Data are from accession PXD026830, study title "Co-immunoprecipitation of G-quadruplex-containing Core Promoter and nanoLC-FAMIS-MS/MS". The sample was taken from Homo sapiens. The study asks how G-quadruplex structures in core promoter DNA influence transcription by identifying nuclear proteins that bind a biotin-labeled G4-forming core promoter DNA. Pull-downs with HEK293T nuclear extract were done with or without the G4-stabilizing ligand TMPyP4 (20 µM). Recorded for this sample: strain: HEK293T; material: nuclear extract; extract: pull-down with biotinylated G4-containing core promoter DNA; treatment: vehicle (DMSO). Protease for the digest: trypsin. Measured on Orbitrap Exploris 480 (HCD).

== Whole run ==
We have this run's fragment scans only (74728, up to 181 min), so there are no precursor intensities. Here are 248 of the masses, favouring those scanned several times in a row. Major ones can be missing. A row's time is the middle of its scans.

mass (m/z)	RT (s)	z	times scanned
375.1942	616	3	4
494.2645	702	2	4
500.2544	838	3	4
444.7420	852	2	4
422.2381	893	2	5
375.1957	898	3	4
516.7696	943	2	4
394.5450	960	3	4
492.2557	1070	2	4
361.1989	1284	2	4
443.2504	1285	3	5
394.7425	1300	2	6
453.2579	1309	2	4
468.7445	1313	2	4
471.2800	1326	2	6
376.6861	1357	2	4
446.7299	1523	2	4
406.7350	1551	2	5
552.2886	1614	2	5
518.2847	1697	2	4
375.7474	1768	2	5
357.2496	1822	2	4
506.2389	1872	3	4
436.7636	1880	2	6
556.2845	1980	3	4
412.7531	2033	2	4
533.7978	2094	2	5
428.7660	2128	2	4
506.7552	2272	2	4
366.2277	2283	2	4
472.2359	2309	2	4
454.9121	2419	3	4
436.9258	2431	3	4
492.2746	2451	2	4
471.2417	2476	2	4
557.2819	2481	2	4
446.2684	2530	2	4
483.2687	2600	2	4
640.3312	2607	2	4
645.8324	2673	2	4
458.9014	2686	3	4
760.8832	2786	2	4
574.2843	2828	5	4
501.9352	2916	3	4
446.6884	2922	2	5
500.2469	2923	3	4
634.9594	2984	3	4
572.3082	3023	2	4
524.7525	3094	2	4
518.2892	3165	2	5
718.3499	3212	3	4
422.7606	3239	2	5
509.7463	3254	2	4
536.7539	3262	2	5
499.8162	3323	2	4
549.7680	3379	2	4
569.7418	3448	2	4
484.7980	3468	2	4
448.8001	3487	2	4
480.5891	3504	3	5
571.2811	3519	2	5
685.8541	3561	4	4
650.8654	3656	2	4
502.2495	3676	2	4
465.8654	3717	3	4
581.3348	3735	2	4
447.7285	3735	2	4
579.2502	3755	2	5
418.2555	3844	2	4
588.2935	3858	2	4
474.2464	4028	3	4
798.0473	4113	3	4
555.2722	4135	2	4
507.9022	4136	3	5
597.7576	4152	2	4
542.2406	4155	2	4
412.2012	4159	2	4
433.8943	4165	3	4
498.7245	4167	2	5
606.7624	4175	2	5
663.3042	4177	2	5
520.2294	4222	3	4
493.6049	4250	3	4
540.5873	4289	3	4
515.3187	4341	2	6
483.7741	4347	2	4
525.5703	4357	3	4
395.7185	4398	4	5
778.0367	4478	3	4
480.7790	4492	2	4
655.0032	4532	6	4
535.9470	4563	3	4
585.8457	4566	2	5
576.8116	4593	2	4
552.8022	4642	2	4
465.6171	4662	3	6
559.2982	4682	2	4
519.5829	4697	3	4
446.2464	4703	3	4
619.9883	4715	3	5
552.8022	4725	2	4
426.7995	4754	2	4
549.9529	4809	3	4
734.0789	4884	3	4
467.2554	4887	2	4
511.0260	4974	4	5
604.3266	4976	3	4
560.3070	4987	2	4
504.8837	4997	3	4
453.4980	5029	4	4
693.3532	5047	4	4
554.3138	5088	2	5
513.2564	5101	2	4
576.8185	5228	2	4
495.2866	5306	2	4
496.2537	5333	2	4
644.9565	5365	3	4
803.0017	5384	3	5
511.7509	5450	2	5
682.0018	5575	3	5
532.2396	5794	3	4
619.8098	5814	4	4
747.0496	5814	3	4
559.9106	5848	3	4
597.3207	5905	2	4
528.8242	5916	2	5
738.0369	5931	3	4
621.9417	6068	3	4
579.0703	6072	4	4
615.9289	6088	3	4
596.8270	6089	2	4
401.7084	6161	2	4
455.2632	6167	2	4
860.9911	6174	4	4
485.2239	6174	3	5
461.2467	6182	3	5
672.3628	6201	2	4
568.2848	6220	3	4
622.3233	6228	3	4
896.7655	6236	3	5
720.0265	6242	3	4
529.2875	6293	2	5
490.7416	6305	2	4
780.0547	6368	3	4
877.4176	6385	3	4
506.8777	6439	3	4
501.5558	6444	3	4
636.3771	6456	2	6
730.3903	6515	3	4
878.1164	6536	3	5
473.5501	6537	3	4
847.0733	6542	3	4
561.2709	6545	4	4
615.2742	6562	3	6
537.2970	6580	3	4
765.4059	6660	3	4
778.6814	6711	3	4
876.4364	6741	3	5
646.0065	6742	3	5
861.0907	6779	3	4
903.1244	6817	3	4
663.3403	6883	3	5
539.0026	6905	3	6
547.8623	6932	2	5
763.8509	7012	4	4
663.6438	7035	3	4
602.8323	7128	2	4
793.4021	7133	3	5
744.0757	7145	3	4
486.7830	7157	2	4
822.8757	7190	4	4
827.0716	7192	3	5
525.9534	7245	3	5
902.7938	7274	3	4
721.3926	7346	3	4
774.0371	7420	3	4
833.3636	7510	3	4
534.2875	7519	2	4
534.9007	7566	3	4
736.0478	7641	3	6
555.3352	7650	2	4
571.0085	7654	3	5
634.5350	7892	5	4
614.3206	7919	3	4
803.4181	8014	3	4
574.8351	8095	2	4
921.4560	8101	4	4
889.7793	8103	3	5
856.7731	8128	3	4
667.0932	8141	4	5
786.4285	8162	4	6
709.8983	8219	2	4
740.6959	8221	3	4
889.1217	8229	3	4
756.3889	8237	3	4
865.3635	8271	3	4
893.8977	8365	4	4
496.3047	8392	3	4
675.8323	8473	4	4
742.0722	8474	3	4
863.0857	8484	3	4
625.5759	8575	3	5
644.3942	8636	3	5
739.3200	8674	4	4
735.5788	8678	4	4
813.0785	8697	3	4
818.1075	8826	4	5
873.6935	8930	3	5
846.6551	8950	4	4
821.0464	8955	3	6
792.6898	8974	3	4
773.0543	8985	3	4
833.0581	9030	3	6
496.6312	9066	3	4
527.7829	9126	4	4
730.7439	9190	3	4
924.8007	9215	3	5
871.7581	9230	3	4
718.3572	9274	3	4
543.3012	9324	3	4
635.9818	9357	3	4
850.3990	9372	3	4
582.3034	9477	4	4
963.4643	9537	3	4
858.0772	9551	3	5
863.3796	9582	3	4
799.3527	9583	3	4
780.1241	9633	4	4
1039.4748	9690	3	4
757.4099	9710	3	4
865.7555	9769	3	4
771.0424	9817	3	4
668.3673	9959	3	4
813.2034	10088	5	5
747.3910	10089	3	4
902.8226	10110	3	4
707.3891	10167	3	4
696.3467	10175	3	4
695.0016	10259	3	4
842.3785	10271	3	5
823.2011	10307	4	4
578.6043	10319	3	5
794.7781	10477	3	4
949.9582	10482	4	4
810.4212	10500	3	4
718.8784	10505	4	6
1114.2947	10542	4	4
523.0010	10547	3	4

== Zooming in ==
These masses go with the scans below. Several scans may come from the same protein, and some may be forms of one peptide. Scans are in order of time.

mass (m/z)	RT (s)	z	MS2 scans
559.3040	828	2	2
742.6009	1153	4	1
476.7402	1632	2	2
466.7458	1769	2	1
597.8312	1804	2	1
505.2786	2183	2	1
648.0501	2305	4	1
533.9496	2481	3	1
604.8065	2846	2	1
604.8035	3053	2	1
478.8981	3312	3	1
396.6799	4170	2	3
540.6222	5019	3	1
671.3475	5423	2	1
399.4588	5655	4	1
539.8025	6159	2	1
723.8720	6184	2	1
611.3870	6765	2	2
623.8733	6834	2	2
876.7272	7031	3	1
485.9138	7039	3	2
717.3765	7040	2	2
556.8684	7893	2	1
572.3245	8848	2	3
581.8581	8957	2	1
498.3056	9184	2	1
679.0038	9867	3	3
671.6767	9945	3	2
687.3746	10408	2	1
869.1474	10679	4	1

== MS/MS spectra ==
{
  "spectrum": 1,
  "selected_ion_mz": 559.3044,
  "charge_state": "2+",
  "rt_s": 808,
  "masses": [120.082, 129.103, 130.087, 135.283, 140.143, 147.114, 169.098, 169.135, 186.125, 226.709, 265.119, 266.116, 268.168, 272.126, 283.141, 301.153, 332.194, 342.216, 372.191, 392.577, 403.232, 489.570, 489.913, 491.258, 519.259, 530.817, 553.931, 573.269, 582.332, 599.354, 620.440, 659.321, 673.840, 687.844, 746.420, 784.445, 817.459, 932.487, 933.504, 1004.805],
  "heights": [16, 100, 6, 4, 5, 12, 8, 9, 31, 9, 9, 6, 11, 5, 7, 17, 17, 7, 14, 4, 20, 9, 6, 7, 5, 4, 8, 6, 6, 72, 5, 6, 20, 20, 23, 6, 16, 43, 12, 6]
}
Top hit: GKDAFPVAGQK (99%)
Protein: UV excision repair protein RAD23 homolog B (RAD23B, P54727)
Fragment matches:
ion	m/z
imm F	120.082
y1-H2O	129.103
y1-NH3	130.087
y1	147.114
b2-NH3	169.098
b2	186.125
internal PVA	268.168
b3-H2O	283.141
b3	301.153
y3	332.194
b4	372.191
y4	403.232
b5	519.259
y6-NH3	582.332
y6	599.354
y7	746.420
y8	817.459
y9	932.487

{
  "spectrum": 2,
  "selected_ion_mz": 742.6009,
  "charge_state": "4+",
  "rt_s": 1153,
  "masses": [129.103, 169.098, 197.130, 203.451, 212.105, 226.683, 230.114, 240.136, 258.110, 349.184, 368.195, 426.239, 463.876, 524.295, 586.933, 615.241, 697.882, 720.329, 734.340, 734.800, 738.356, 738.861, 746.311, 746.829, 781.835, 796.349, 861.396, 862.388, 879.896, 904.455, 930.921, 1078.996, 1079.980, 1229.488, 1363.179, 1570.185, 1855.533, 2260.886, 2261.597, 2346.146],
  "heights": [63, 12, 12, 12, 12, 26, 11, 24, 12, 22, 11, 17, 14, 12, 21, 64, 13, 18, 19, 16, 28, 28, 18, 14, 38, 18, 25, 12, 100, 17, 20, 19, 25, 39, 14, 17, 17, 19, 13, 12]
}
Top hit: QEKPAEKPAETPVATSPTATDSTSGDSSR with a sodium ion in place of a proton (+21.982 Da); the site is not settled (40%); else something else (60%)
Protein: UV excision repair protein RAD23 homolog B (RAD23B, P54727), if the peptide is right
Fragment matches:
ion	m/z
a2	230.114
b2	258.110
y3	349.184
b3-H2O	368.195
internal EKPA	426.239
prec-NH3^4	738.356
y15^2	746.311
y16^2	781.835
y8	796.349
y26^3	861.396
y18^2	879.896
y22^2	1078.996

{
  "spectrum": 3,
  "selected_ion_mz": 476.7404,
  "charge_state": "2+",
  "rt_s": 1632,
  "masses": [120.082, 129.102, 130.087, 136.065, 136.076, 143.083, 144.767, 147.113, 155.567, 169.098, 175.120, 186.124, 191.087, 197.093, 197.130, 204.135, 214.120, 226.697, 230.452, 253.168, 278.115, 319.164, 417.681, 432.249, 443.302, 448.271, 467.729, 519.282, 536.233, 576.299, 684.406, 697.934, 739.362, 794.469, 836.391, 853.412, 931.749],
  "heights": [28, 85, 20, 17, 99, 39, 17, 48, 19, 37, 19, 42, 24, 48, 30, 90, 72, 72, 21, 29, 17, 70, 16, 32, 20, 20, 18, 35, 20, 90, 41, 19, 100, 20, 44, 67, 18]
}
Top hit: VNYGSLDGK (99%)
Protein: Histone acetyltransferase KAT6B (KAT6B, Q8WYB5)
Fragment matches:
ion	m/z
y1-H2O	129.102
y1-NH3	130.087
imm Y	136.076
y1	147.113
a2	186.124
b2-NH3	197.093
y2	204.135
b2	214.120
internal NY	278.115
y3	319.164
y4	432.249
y5	519.282
y6	576.299
y7	739.362
y8-NH3	836.391
y8	853.412

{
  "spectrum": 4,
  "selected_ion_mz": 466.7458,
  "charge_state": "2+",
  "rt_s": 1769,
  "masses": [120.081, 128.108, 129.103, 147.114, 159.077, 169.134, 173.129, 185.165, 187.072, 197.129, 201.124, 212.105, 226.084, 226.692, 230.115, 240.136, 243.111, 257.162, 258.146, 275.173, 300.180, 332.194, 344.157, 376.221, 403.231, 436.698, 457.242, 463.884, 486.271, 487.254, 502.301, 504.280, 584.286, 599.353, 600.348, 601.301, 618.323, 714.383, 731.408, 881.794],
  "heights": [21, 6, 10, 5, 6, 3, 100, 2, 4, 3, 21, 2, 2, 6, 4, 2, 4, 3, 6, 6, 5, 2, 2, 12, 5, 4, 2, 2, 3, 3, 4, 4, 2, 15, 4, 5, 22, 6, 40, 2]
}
Relative to scan 1, the neutral mass is about 185.12 Da lighter. Shared peaks include scan 1's y1, y3, y4 and y6. Shifted by that mass: that scan's b4 to 187.072 (b2 here).
Top hit: DAFPVAGQK (99%)
Protein: UV excision repair protein RAD23 homolog B (RAD23B, P54727) (or a close relative)
Fragment matches:
ion	m/z
imm F	120.081
y1-H2O	129.103
y1	147.114
a2	159.077
b2	187.072
y2-H2O	257.162
y2-NH3	258.146
y2	275.173
y6^2	300.180
y3	332.194
y4	403.231
y5	502.301
y6	599.353
b6	601.301

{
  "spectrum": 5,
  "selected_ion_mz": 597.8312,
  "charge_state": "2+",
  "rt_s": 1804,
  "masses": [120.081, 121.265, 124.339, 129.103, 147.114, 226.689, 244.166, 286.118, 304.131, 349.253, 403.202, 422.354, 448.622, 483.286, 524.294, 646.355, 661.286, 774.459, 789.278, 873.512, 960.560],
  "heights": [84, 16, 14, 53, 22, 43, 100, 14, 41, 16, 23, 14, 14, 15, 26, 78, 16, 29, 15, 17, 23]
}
Top hit: FSSVKPGTFPK (99%)
Protein: Histone acetyltransferase KAT6B (KAT6B, Q8WYB5)
Fragment matches:
ion	m/z
imm F	120.081
y1-H2O	129.103
y1	147.114
y2	244.166
b3-H2O	304.131
b4-H2O	403.202
y10^2	524.294
b6	646.355
y7	774.459
y8	873.512
y9	960.560

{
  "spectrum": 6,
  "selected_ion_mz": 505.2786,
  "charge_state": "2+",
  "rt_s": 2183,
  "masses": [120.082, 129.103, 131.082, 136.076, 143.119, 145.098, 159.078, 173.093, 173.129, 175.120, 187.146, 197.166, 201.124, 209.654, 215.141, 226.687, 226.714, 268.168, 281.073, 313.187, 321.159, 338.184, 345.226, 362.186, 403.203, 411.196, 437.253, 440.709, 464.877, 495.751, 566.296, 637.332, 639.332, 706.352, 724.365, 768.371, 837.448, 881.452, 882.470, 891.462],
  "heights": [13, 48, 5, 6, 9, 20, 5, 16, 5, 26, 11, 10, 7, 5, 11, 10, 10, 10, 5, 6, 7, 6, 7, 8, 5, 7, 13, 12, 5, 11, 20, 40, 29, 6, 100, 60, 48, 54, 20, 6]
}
Top hit: KLEMYGIR (99%)
Protein: FERM, ARHGEF and pleckstrin domain-containing protein 2 (FARP2, O94887)
Fragment matches:
ion	m/z
imm Y	136.076
y1	175.120
y3	345.226
y5	639.332
y6	768.371
y7	881.452
Probable second peptide in the scan: ATLSAEVYR/2 at m/z 505.27, with b2 173.093, y2 338.184, y3 437.253, y4 566.296, y5 637.332, y6 724.365, y7 837.448

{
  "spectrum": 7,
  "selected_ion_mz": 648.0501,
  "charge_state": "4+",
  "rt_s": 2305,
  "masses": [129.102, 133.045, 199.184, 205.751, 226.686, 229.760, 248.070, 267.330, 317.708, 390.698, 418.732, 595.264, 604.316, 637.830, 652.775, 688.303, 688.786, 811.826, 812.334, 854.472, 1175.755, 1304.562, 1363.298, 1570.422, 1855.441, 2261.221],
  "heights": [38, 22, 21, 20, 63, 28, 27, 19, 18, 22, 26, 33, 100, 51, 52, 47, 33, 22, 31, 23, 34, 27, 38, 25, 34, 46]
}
Top hit: EKKPEELLSC[Carbamidomethyl]ADC[Carbamidomethyl]GSSGHPSC[Carbamidomethyl]LK (90%)
Protein: Histone acetyltransferase KAT6B (KAT6B, Q8WYB5)
Fragment matches:
ion	m/z
y1-H2O	129.102
imm C(cam)	133.045
y7-H2O^2	390.698
b7-H2O^2	418.732
y11^2	595.264
y5	604.316
y12^2	652.775
y13^2	688.303
y15^2	811.826
y15^2 isotope	812.334
b7	854.472
y12	1304.562

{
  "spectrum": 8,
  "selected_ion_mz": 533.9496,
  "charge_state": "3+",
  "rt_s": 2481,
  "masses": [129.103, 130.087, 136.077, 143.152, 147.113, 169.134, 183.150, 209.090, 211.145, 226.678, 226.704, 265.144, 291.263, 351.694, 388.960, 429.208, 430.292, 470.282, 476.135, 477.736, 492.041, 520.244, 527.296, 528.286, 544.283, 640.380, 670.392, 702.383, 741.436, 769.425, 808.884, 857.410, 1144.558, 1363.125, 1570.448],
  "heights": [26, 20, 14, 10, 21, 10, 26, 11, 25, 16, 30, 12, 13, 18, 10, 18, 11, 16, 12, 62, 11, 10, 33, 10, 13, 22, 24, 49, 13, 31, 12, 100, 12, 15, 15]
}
Top hit: RAIEGLEEPNGSSLK (90%)
Protein: Histone acetyltransferase KAT6B (KAT6B, Q8WYB5)
Fragment matches:
ion	m/z
y1-H2O	129.103
y1-NH3	130.087
y1	147.113
y7^2	351.694
b5	527.296
b6	640.380
y7	702.383
b7	769.425

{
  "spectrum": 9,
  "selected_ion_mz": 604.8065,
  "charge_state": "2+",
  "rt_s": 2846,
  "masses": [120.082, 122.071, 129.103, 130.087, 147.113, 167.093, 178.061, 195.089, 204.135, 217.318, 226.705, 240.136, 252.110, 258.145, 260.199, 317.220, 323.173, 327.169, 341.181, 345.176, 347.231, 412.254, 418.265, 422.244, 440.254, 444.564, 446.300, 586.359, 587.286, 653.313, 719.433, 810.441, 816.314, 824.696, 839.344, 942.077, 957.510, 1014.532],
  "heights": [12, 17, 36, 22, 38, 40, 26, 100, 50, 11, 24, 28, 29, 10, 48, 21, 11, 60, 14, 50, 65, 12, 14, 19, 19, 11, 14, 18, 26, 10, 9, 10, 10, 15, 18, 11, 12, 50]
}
Top hit: GHGFSGTFTLGK (99%)
Protein: E3 ubiquitin-protein ligase SHPRH (SHPRH, Q149N8)
Fragment matches:
ion	m/z
imm F	120.082
y1-H2O	129.103
y1-NH3	130.087
y1	147.113
a2	167.093
b2	195.089
y2	204.135
b3	252.110
y3	317.220
y4	418.265
y8	810.441
y9	957.510
y10	1014.532

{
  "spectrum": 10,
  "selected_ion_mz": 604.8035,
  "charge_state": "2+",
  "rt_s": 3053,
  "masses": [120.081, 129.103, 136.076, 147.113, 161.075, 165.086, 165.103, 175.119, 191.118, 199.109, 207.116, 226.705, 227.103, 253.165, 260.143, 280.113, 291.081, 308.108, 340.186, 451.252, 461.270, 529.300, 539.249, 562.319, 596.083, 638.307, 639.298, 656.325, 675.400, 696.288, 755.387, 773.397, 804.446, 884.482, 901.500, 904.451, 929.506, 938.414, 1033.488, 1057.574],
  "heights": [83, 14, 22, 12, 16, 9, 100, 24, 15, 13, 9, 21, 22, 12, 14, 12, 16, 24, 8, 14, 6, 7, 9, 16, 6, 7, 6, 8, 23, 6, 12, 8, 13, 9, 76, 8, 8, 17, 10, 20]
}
Top hit: FC[Carbamidomethyl]PELTTNVK (99%)
Protein: Histone acetyltransferase KAT6B (KAT6B, Q8WYB5)
Fragment matches:
ion	m/z
imm F	120.081
y1-H2O	129.103
y1	147.113
a2	280.113
b2	308.108
internal PEL	340.186
y8^2	451.252
y4	461.270
y5	562.319
internal PELTTN	656.325
y6	675.400
y7	804.446
y8-NH3	884.482
y8	901.500

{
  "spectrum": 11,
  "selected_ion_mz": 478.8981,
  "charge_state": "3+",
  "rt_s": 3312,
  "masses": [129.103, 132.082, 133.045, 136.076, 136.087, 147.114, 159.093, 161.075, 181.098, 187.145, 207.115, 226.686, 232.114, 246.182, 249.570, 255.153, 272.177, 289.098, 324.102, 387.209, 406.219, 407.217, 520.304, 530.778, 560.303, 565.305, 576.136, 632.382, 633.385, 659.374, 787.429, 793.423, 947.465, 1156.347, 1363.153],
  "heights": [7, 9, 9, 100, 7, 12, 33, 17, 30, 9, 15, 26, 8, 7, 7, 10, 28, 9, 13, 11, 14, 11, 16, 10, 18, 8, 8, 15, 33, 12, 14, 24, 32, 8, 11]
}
Top hit: GMWIC[Carbamidomethyl]QVC[Carbamidomethyl]RPK (99%)
Protein: Histone acetyltransferase KAT6B (KAT6B, Q8WYB5)
Fragment matches:
ion	m/z
y1-H2O	129.103
imm C(cam)	133.045
y1	147.114
imm W	159.093
a2	161.075
y8^2	530.778
y4	560.303
y5	659.374
y6	787.429
y7	947.465

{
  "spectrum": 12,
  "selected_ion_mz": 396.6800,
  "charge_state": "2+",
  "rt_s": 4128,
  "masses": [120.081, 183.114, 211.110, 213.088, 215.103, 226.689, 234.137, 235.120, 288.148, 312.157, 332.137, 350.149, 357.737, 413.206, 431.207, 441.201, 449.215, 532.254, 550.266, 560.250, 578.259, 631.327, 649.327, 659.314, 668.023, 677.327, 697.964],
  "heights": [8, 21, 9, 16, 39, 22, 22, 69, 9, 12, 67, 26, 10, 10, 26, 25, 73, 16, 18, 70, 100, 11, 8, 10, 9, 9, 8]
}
Top hit: DVENMGK (95%)
Protein: SKI family transcriptional corepressor 2 (SKOR2, Q2VWA4)
Fragment matches:
ion	m/z
b2	215.103
y4-H2O	431.207
y4	449.215
y5-H2O	560.250
y5	578.259
y6-H2O	659.314
y6	677.327

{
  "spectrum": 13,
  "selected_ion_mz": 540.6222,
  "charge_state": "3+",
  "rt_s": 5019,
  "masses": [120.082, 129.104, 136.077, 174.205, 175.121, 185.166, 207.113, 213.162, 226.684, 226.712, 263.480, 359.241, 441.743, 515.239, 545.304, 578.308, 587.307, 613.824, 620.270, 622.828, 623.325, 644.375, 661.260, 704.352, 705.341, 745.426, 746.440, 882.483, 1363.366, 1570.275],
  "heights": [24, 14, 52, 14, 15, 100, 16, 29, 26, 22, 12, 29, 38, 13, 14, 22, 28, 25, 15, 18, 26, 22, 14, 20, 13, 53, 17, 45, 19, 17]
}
Top hit: VLYASGFHTVADLAR (99%)
Protein: DNA polymerase theta (POLQ, O75417)
Fragment matches:
ion	m/z
imm F	120.082
imm Y	136.077
y1	175.121
a2	185.166
b2	213.162
y3	359.241
y8^2	441.743
y5	545.304
y11-H2O^2	578.308
y11^2	587.307
y12-H2O^2	613.824
y12^2	622.828
y12^2 isotope	623.325
y6	644.375
y13^2	704.352
y7	745.426
y8	882.483

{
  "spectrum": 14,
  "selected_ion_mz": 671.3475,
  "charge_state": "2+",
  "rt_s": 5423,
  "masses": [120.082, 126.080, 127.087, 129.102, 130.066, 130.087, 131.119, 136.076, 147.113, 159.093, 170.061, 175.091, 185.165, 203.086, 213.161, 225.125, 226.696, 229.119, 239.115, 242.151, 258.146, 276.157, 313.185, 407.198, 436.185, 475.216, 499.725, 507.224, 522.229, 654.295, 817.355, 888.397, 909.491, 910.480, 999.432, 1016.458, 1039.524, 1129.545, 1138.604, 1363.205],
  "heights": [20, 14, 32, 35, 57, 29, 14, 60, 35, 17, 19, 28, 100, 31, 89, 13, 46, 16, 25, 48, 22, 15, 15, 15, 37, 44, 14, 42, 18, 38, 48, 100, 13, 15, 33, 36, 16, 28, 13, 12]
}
Top hit: LVIQAYFAC[Carbamidomethyl]EK (99%)
Protein: UV excision repair protein RAD23 homolog B (RAD23B, P54727) (or a close relative)
Fragment matches:
ion	m/z
imm F	120.082
y1-H2O	129.102
y1-NH3	130.087
imm Y	136.076
y1	147.113
a2	185.165
b2	213.161
internal IQ	242.151
y2-H2O	258.146
y2	276.157
y3	436.185
y8-H2O^2	499.725
y4	507.224
y5	654.295
y6	817.355
y7	888.397
y8-NH3	999.432
y8	1016.458
y9	1129.545

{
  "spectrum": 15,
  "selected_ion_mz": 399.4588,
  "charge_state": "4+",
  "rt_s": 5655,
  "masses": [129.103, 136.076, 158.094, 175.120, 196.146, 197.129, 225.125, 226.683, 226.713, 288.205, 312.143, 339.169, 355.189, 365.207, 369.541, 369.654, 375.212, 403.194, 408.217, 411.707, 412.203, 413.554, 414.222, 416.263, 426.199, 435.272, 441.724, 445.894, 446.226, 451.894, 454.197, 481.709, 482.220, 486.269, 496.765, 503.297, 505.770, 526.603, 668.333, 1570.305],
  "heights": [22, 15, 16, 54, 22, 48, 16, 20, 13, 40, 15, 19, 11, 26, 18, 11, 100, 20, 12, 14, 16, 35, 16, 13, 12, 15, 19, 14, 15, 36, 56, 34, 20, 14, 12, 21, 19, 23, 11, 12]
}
Top hit: QLDDLKVELSQLR with a calcium ion in place of two protons (+37.947 Da); the site is not settled (90%)
Protein: Large ribosomal subunit protein uL29 (RPL35, P42766)
Fragment matches:
ion	m/z
y1-NH3	158.094
y1	175.120
b2-NH3	225.125
y2	288.205
b3-H2O	339.169
y9^3	375.212
y10^3	413.554
y3	416.263
y7^2	441.724
y11^3	451.894
b4-H2O	454.197
b8-NH3^2	481.709
y4-NH3	486.269
y8-H2O^2	496.765
y4	503.297
y8^2	505.770
y11-H2O^2	668.333

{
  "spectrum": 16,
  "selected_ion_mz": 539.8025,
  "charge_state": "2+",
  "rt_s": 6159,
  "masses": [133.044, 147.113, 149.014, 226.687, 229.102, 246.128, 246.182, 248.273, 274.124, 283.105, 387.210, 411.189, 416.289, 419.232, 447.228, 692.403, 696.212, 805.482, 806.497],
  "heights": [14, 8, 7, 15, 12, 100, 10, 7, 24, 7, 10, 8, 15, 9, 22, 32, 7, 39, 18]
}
Top hit: C[Carbamidomethyl]LIFEGLVK (99%)
Protein: E3 ubiquitin-protein ligase SHPRH (SHPRH, Q149N8)
Fragment matches:
ion	m/z
a1	133.044
y1	147.113
a2	246.128
y2	246.182
b2	274.124
b3	387.210
y4	416.289
internal IFEG	447.228
y6	692.403
y7	805.482

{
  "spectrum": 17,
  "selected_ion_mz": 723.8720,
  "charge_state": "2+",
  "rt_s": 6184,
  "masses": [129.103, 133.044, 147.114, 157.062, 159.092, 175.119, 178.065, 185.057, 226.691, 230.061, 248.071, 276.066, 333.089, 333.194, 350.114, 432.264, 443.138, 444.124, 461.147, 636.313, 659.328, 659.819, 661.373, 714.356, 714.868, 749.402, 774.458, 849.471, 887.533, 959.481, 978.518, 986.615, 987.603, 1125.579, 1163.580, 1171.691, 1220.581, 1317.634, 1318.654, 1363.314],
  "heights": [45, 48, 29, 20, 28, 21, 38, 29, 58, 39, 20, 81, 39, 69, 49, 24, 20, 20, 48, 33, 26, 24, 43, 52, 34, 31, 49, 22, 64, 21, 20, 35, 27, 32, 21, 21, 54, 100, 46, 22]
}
Top hit: C[Carbamidomethyl]DGQVLLTQVWK (99%)
Protein: FERM, ARHGEF and pleckstrin domain-containing protein 2 (FARP2, O94887)
Fragment matches:
ion	m/z
y1-H2O	129.103
a1	133.044
y1	147.114
imm W	159.092
a2	248.071
b2	276.066
b3	333.089
y2	333.194
y3	432.264
b4-H2O	443.138
b4-NH3	444.124
b4	461.147
y5	661.373
prec-H2O^2	714.868
y6	774.458
y7	887.533
y8	986.615
y10	1171.691

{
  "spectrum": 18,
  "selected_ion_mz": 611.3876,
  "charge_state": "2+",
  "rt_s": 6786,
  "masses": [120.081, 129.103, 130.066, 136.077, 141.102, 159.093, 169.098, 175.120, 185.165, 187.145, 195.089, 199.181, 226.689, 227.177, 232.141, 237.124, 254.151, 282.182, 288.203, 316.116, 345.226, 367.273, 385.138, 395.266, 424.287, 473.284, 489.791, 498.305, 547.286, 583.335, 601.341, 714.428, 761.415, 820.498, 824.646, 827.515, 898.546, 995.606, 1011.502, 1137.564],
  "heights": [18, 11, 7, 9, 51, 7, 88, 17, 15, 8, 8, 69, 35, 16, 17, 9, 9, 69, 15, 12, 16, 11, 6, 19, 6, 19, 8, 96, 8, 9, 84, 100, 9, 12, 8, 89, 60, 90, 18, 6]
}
Top hit: LLPALLQQIGR (99%)
Protein: UV excision repair protein RAD23 homolog B (RAD23B, P54727)
Fragment matches:
ion	m/z
internal PA-CO	141.102
internal PA	169.098
y1	175.120
a2	199.181
b2	227.177
y2	232.141
internal LPA	282.182
y3	345.226
a4	367.273
b4	395.266
y4	473.284
y9-NH3^2	489.791
y9^2	498.305
y5	601.341
y6	714.428
y7	827.515
y8	898.546
y9	995.606

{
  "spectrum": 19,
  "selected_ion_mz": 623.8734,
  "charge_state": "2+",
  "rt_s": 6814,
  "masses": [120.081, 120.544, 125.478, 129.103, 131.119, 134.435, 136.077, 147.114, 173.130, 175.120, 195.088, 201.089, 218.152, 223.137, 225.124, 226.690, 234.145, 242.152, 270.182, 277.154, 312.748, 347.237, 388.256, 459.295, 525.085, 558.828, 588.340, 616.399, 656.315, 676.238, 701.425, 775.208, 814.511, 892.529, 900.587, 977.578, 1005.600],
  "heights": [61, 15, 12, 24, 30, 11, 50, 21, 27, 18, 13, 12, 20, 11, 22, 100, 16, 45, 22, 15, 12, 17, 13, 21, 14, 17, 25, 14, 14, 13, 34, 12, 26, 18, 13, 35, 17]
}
Top hit: VGIYLLEAGLAK (99%)
Protein: E3 ubiquitin-protein ligase SHPRH (SHPRH, Q149N8)
Fragment matches:
ion	m/z
a2	129.103
imm Y	136.077
y1	147.114
y2	218.152
internal AGL	242.152
b3	270.182
y4	388.256
y5	459.295
y6	588.340
y7	701.425
y8	814.511
y9	977.578

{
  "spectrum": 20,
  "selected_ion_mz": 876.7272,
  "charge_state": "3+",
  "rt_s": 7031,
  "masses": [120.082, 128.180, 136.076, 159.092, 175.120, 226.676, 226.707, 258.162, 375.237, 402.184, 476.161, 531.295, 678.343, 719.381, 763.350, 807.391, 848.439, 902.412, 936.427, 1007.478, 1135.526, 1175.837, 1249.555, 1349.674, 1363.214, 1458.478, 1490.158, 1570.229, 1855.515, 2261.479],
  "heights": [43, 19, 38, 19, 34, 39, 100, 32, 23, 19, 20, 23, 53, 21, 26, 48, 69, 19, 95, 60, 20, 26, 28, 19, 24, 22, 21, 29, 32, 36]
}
Top hit: WVQSIC[Carbamidomethyl]QIC[Carbamidomethyl]GFNQAEESTDSLR (90%)
Protein: GRB2-associated-binding protein 2 (GAB2, Q9UQC2)
Fragment matches:
ion	m/z
imm F	120.082
imm W	159.092
y1	175.120
a2	258.162
y3	375.237
internal IC[Carbamidomethyl]Q	402.184
y6	678.343
y7	807.391
b7	902.412
y8	936.427
y9	1007.478
y10	1135.526
y11	1249.555

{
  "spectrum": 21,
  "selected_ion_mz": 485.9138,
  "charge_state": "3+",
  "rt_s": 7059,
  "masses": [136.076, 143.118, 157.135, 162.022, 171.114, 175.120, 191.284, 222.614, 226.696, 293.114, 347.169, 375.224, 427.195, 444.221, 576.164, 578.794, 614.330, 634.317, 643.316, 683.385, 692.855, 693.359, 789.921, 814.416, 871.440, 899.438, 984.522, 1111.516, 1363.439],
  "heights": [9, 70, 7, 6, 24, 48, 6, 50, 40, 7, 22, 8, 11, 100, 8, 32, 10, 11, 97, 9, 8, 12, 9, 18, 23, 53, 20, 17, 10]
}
Top hit: AVEYLLMGIPGDR + a sodium ion in place of a proton (+21.982 Da) (site open) (90%)
Protein: UV excision repair protein RAD23 homolog B (RAD23B, P54727)
Fragment matches:
ion	m/z
imm Y	136.076
a2	143.118
b2	171.114
y1	175.120
y4^2	222.614
y3	347.169
y4-NH3	427.195
y4	444.221
y6	614.330
y11-H2O^2	634.317
y11^2	643.316
y12^2	692.855
b6-H2O	693.359
a8	871.440
b8	899.438

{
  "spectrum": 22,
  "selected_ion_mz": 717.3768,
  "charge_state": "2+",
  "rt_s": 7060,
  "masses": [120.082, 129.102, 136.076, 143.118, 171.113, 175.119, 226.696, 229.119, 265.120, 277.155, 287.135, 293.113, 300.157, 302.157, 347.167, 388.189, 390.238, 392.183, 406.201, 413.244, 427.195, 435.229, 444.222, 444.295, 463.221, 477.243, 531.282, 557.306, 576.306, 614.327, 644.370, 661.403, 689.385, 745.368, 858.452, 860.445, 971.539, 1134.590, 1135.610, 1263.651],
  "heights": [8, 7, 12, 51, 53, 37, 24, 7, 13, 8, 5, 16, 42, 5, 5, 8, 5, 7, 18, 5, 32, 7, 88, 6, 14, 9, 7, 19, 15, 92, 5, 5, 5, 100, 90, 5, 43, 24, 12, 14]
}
Compared with scan 21, this peptide measures about 21.98 Da lighter. Recurring here: that scan's b2, y1, y3, y4 and y6.
Top hit: AVEYLLMGIPGDR (99%)
Protein: UV excision repair protein RAD23 homolog B (RAD23B, P54727)
Fragment matches:
ion	m/z
imm Y	136.076
a2	143.118
b2	171.113
y1	175.119
internal VE	229.119
internal EY-CO	265.120
internal YL	277.155
internal EY	293.113
b3	300.157
y3	347.167
internal EYL-H2O	388.189
internal YLL	390.238
internal VEY	392.183
internal EYL	406.201
y4-NH3	427.195
y4	444.222
b4	463.221
y5	557.306
b5	576.306
y6	614.327
b6	689.385
y7	745.368
y8	858.452
y9	971.539
y11	1263.651

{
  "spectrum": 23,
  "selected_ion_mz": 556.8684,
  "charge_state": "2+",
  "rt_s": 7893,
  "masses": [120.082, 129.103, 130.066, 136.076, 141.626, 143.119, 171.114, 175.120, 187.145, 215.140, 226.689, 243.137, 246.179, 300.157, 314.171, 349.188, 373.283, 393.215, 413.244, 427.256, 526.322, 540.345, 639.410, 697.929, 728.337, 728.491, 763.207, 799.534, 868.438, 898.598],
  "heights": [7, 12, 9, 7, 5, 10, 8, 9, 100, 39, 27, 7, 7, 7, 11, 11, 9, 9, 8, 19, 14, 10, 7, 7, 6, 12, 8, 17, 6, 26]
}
Top hit: TLVAELLILK (90%)
Protein: DNA polymerase theta (POLQ, O75417)
Fragment matches:
ion	m/z
y1-H2O	129.103
internal VA-CO	143.119
internal VA	171.114
a2	187.145
b2	215.140
internal EL	243.137
internal VAE	300.157
internal AEL	314.171
y3	373.283
internal LVAE	413.244
internal AELL	427.256
y6	728.491
y7	799.534
y8	898.598

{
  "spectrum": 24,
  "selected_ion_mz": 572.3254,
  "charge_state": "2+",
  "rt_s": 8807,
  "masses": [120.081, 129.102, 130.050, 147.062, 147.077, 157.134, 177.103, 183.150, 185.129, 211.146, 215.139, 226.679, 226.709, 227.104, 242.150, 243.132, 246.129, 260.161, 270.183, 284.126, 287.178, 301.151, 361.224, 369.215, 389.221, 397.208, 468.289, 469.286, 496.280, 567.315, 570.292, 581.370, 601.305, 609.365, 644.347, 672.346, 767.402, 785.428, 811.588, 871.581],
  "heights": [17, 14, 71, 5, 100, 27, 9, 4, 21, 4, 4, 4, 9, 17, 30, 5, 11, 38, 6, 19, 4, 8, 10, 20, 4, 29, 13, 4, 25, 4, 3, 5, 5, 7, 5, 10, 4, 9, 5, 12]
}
Top hit: ALGFPEGLVIQ (99%)
Protein: UV excision repair protein RAD23 homolog B (RAD23B, P54727)
Fragment matches:
ion	m/z
imm F	120.081
y1-NH3	130.050
y1	147.077
a2	157.134
b2	185.129
internal PE	227.104
b3	242.150
y2-NH3	243.132
y2	260.161
internal GLV	270.183
internal PEG	284.126
a4	361.224
b4	389.221
internal PEGL	397.208
internal PEGLV	496.280
internal PEGLVI	609.365
b8	785.428

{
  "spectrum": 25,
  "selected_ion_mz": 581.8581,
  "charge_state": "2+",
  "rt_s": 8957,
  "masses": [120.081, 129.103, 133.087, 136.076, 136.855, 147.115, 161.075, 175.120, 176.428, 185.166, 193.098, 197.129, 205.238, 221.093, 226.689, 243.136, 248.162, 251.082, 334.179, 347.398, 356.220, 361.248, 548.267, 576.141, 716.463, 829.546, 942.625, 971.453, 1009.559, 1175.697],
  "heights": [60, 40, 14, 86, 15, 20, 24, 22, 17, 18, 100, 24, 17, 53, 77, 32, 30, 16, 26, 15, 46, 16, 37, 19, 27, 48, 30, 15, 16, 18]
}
Top hit: GYLLELLLTK (99%)
Protein: DNA polymerase theta (POLQ, O75417)
Fragment matches:
ion	m/z
y1-H2O	129.103
imm Y	136.076
y1	147.115
a2	193.098
b2	221.093
internal LE	243.136
y2	248.162
b3	334.179
internal LLE	356.220
y3	361.248
y6	716.463
y7	829.546
y8	942.625

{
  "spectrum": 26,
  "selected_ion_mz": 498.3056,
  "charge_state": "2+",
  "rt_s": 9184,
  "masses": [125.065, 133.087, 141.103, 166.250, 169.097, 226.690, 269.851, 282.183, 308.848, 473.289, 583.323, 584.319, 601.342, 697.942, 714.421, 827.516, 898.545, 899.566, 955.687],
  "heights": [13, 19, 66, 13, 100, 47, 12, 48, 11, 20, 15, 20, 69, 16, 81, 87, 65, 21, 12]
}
Relative to scan 18, this peptide measures about 226.16 Da lighter. The peaks in common include scan 18's y4, y5, y6, y7 and y8. Shifted by that mass: that scan's b4 to 169.097 (b2 here).
Top hit: PALLQQIGR (99%)
Protein: UV excision repair protein RAD23 homolog B (RAD23B, P54727)
Fragment matches:
ion	m/z
a2	141.103
b2	169.097
b3	282.183
y4	473.289
y5-NH3	584.319
y5	601.342
y6	714.421
y7	827.516
y8	898.545

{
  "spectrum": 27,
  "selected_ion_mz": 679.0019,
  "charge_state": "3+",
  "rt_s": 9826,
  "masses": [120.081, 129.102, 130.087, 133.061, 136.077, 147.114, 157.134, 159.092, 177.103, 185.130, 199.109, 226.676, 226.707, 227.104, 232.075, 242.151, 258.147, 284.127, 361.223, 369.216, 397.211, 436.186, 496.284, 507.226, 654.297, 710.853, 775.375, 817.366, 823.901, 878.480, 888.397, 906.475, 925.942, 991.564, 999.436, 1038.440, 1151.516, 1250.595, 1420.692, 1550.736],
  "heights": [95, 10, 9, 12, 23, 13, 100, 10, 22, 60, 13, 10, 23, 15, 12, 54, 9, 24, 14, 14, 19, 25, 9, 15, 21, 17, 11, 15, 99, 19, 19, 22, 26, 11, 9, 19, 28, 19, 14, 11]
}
Top hit: no reliable match

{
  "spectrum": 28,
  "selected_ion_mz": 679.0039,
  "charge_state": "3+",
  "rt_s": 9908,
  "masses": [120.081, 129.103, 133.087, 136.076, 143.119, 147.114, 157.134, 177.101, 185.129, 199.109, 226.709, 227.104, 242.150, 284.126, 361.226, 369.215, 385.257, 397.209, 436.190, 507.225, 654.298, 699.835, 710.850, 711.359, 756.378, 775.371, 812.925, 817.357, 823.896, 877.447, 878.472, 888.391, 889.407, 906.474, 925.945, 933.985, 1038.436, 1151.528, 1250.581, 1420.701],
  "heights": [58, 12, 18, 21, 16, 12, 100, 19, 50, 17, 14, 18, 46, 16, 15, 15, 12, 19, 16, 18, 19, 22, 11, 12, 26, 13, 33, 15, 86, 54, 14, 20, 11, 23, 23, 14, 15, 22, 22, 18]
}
Top hit: unassigned

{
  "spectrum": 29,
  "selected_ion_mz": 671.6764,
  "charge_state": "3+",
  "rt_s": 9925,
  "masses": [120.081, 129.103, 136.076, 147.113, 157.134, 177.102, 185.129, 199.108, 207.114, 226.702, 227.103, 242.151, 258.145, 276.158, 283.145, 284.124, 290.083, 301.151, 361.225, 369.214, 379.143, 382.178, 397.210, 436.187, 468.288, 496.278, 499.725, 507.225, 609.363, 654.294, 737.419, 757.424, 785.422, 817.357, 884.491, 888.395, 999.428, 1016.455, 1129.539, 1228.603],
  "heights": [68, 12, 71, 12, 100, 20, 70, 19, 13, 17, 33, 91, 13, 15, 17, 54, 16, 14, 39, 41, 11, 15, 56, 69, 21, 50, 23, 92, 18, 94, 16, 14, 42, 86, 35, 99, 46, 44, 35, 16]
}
Against scan 14, the neutral mass is about 671.33 Da heavier. Shared peaks include that scan's y2, y3, y4, y5, y6, y7, y8 and y9. Moved by the same mass: scan 14's b2 to 884.491 (b9 here).
Top hit: ALGFPEGLVIQAYFAC[Carbamidomethyl]EK (99%)
Protein: UV excision repair protein RAD23 homolog B (RAD23B, P54727)
Fragment matches:
ion	m/z
imm F	120.081
y1-H2O	129.103
imm Y	136.076
y1	147.113
a2	157.134
b2	185.129
internal PE-CO	199.108
internal PE	227.103
b3	242.151
y2-H2O	258.145
y2	276.158
internal PEG	284.124
internal C[Carbamidomethyl]E	290.083
internal FAC[Carbamidomethyl]	379.143
internal AYF	382.178
internal PEGL	397.210
y3	436.187
internal PEGLV	496.278
y8-H2O^2	499.725
y4	507.225
internal PEGLVI	609.363
y5	654.294
a8	757.424
b8	785.422
y6	817.357
b9	884.491
y7	888.395
y8-NH3	999.428
y8	1016.455
y9	1129.539
y10	1228.603

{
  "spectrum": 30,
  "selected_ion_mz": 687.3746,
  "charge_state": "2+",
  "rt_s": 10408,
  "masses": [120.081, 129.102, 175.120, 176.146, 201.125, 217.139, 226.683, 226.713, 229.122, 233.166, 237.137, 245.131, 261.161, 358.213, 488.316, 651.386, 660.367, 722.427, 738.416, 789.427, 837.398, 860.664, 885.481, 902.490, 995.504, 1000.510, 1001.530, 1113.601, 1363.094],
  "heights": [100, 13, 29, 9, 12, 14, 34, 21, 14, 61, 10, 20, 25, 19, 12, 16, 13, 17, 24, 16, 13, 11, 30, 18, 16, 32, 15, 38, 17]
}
Top hit: FLIDFSYLLSR (99%)
Protein: Histone acetyltransferase KAT6B (KAT6B, Q8WYB5)
Fragment matches:
ion	m/z
imm F	120.081
y1	175.120
internal LS	201.125
a2	233.166
b2	261.161
y3-NH3	358.213
y4	488.316
y5	651.386
y6	738.416
y7	885.481
y8	1000.510
y9	1113.601

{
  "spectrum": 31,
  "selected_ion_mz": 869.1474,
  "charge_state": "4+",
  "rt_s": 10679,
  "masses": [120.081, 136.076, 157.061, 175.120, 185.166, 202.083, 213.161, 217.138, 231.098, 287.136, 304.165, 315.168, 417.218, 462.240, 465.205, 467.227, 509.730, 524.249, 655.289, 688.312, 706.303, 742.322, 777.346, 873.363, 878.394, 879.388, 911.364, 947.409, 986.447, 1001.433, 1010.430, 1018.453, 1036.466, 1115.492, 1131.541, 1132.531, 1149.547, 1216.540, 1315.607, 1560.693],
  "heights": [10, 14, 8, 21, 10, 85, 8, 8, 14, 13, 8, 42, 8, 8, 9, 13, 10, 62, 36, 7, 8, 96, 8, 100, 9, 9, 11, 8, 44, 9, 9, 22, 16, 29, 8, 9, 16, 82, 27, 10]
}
Top hit: SNLFEDATSALVTGQSYENMVTEIMSMGYER (99%)
Protein: UV excision repair protein RAD23 homolog B (RAD23B, P54727)
Fragment matches:
ion	m/z
imm F	120.081
imm Y	136.076
y1	175.120
internal LV-CO	185.166
b2	202.083
internal LV	213.161
internal TE	231.098
y2-NH3	287.136
y2	304.165
b3	315.168
b4	462.240
y3	467.227
y4	524.249
y5	655.289
b6	706.303
y6	742.322
b7	777.346
y7	873.363
b8	878.394
b9-H2O	947.409
y8	986.447
b10-H2O	1018.453
b10	1036.466
y9	1115.492
b11-H2O	1131.541
b11	1149.547
y10	1216.540
y11	1315.607
y13	1560.693

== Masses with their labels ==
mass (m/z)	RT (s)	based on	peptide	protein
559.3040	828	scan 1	GKDAFPVAGQK	RAD23B
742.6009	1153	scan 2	QEKPAEKPAETPVATSPTATDSTSGDSSR with a sodium ion in place of a proton (+21.982 Da) (unlocalised) (only a guess)	RAD23B, if the peptide is right
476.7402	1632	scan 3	VNYGSLDGK	KAT6B
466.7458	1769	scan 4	DAFPVAGQK	RAD23B (or a close relative)
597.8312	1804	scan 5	FSSVKPGTFPK	KAT6B
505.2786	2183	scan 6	KLEMYGIR	FARP2
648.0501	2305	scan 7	EKKPEELLSC[Carbamidomethyl]ADC[Carbamidomethyl]GSSGHPSC[Carbamidomethyl]LK	KAT6B
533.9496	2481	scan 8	RAIEGLEEPNGSSLK	KAT6B
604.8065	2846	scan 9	GHGFSGTFTLGK	SHPRH
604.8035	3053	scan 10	FC[Carbamidomethyl]PELTTNVK	KAT6B
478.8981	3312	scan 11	GMWIC[Carbamidomethyl]QVC[Carbamidomethyl]RPK	KAT6B
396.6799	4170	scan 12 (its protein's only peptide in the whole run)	DVENMGK	SKOR2 (rests on one peptide)
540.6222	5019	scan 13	VLYASGFHTVADLAR	POLQ
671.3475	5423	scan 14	LVIQAYFAC[Carbamidomethyl]EK	RAD23B (or a close relative)
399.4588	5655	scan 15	QLDDLKVELSQLR plus a calcium ion in place of two protons (+37.947 Da), site not determined	RPL35
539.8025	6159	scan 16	C[Carbamidomethyl]LIFEGLVK	SHPRH
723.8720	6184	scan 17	C[Carbamidomethyl]DGQVLLTQVWK	FARP2
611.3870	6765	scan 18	LLPALLQQIGR	RAD23B
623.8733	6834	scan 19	VGIYLLEAGLAK	SHPRH
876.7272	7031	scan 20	WVQSIC[Carbamidomethyl]QIC[Carbamidomethyl]GFNQAEESTDSLR	GAB2
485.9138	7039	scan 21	AVEYLLMGIPGDR with a sodium ion in place of a proton (+21.982 Da); the site is not settled	RAD23B
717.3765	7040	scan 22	AVEYLLMGIPGDR	RAD23B
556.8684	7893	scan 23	TLVAELLILK	POLQ
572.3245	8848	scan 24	ALGFPEGLVIQ	RAD23B
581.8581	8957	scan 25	GYLLELLLTK	POLQ
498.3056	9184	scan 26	PALLQQIGR	RAD23B
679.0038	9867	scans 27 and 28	unknown	-
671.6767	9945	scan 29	ALGFPEGLVIQAYFAC[Carbamidomethyl]EK	RAD23B
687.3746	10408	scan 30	FLIDFSYLLSR	KAT6B
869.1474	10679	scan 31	SNLFEDATSALVTGQSYENMVTEIMSMGYER	RAD23B

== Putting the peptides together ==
- Scans 1, 4, 14, 18, 21, 22, 24, 26, 29 and 31: 9 peptides of UV excision repair protein RAD23 homolog B (RAD23B, P54727). These scans cover residues 35-45, 174-204, 221-233, 298-308 and 375-392 of its 409 residues. 2 of the peptides could also come from a close relative. Scan 2 may belong here too.
- Scans 3, 5, 7, 8, 10, 11 and 30: 7 peptides of Histone acetyltransferase KAT6B (KAT6B, Q8WYB5). These scans cover residues 80-90, 113-127, 174-182, 228-260, 310-320 and 872-882 of its 2073 residues.
- Scans 6 and 17: 2 peptides of FERM, ARHGEF and pleckstrin domain-containing protein 2 (FARP2, O94887). These scans cover residues 64-75 and 225-232 of its 1054 residues.
- Scans 9, 16 and 19: 3 peptides of E3 ubiquitin-protein ligase SHPRH (SHPRH, Q149N8). These scans cover residues 212-223, 489-497 and 501-512 of its 1683 residues.
- Scans 13, 23 and 25: 3 peptides of DNA polymerase theta (POLQ, O75417). These scans cover residues 122-131, 227-236 and 809-823 of its 2590 residues.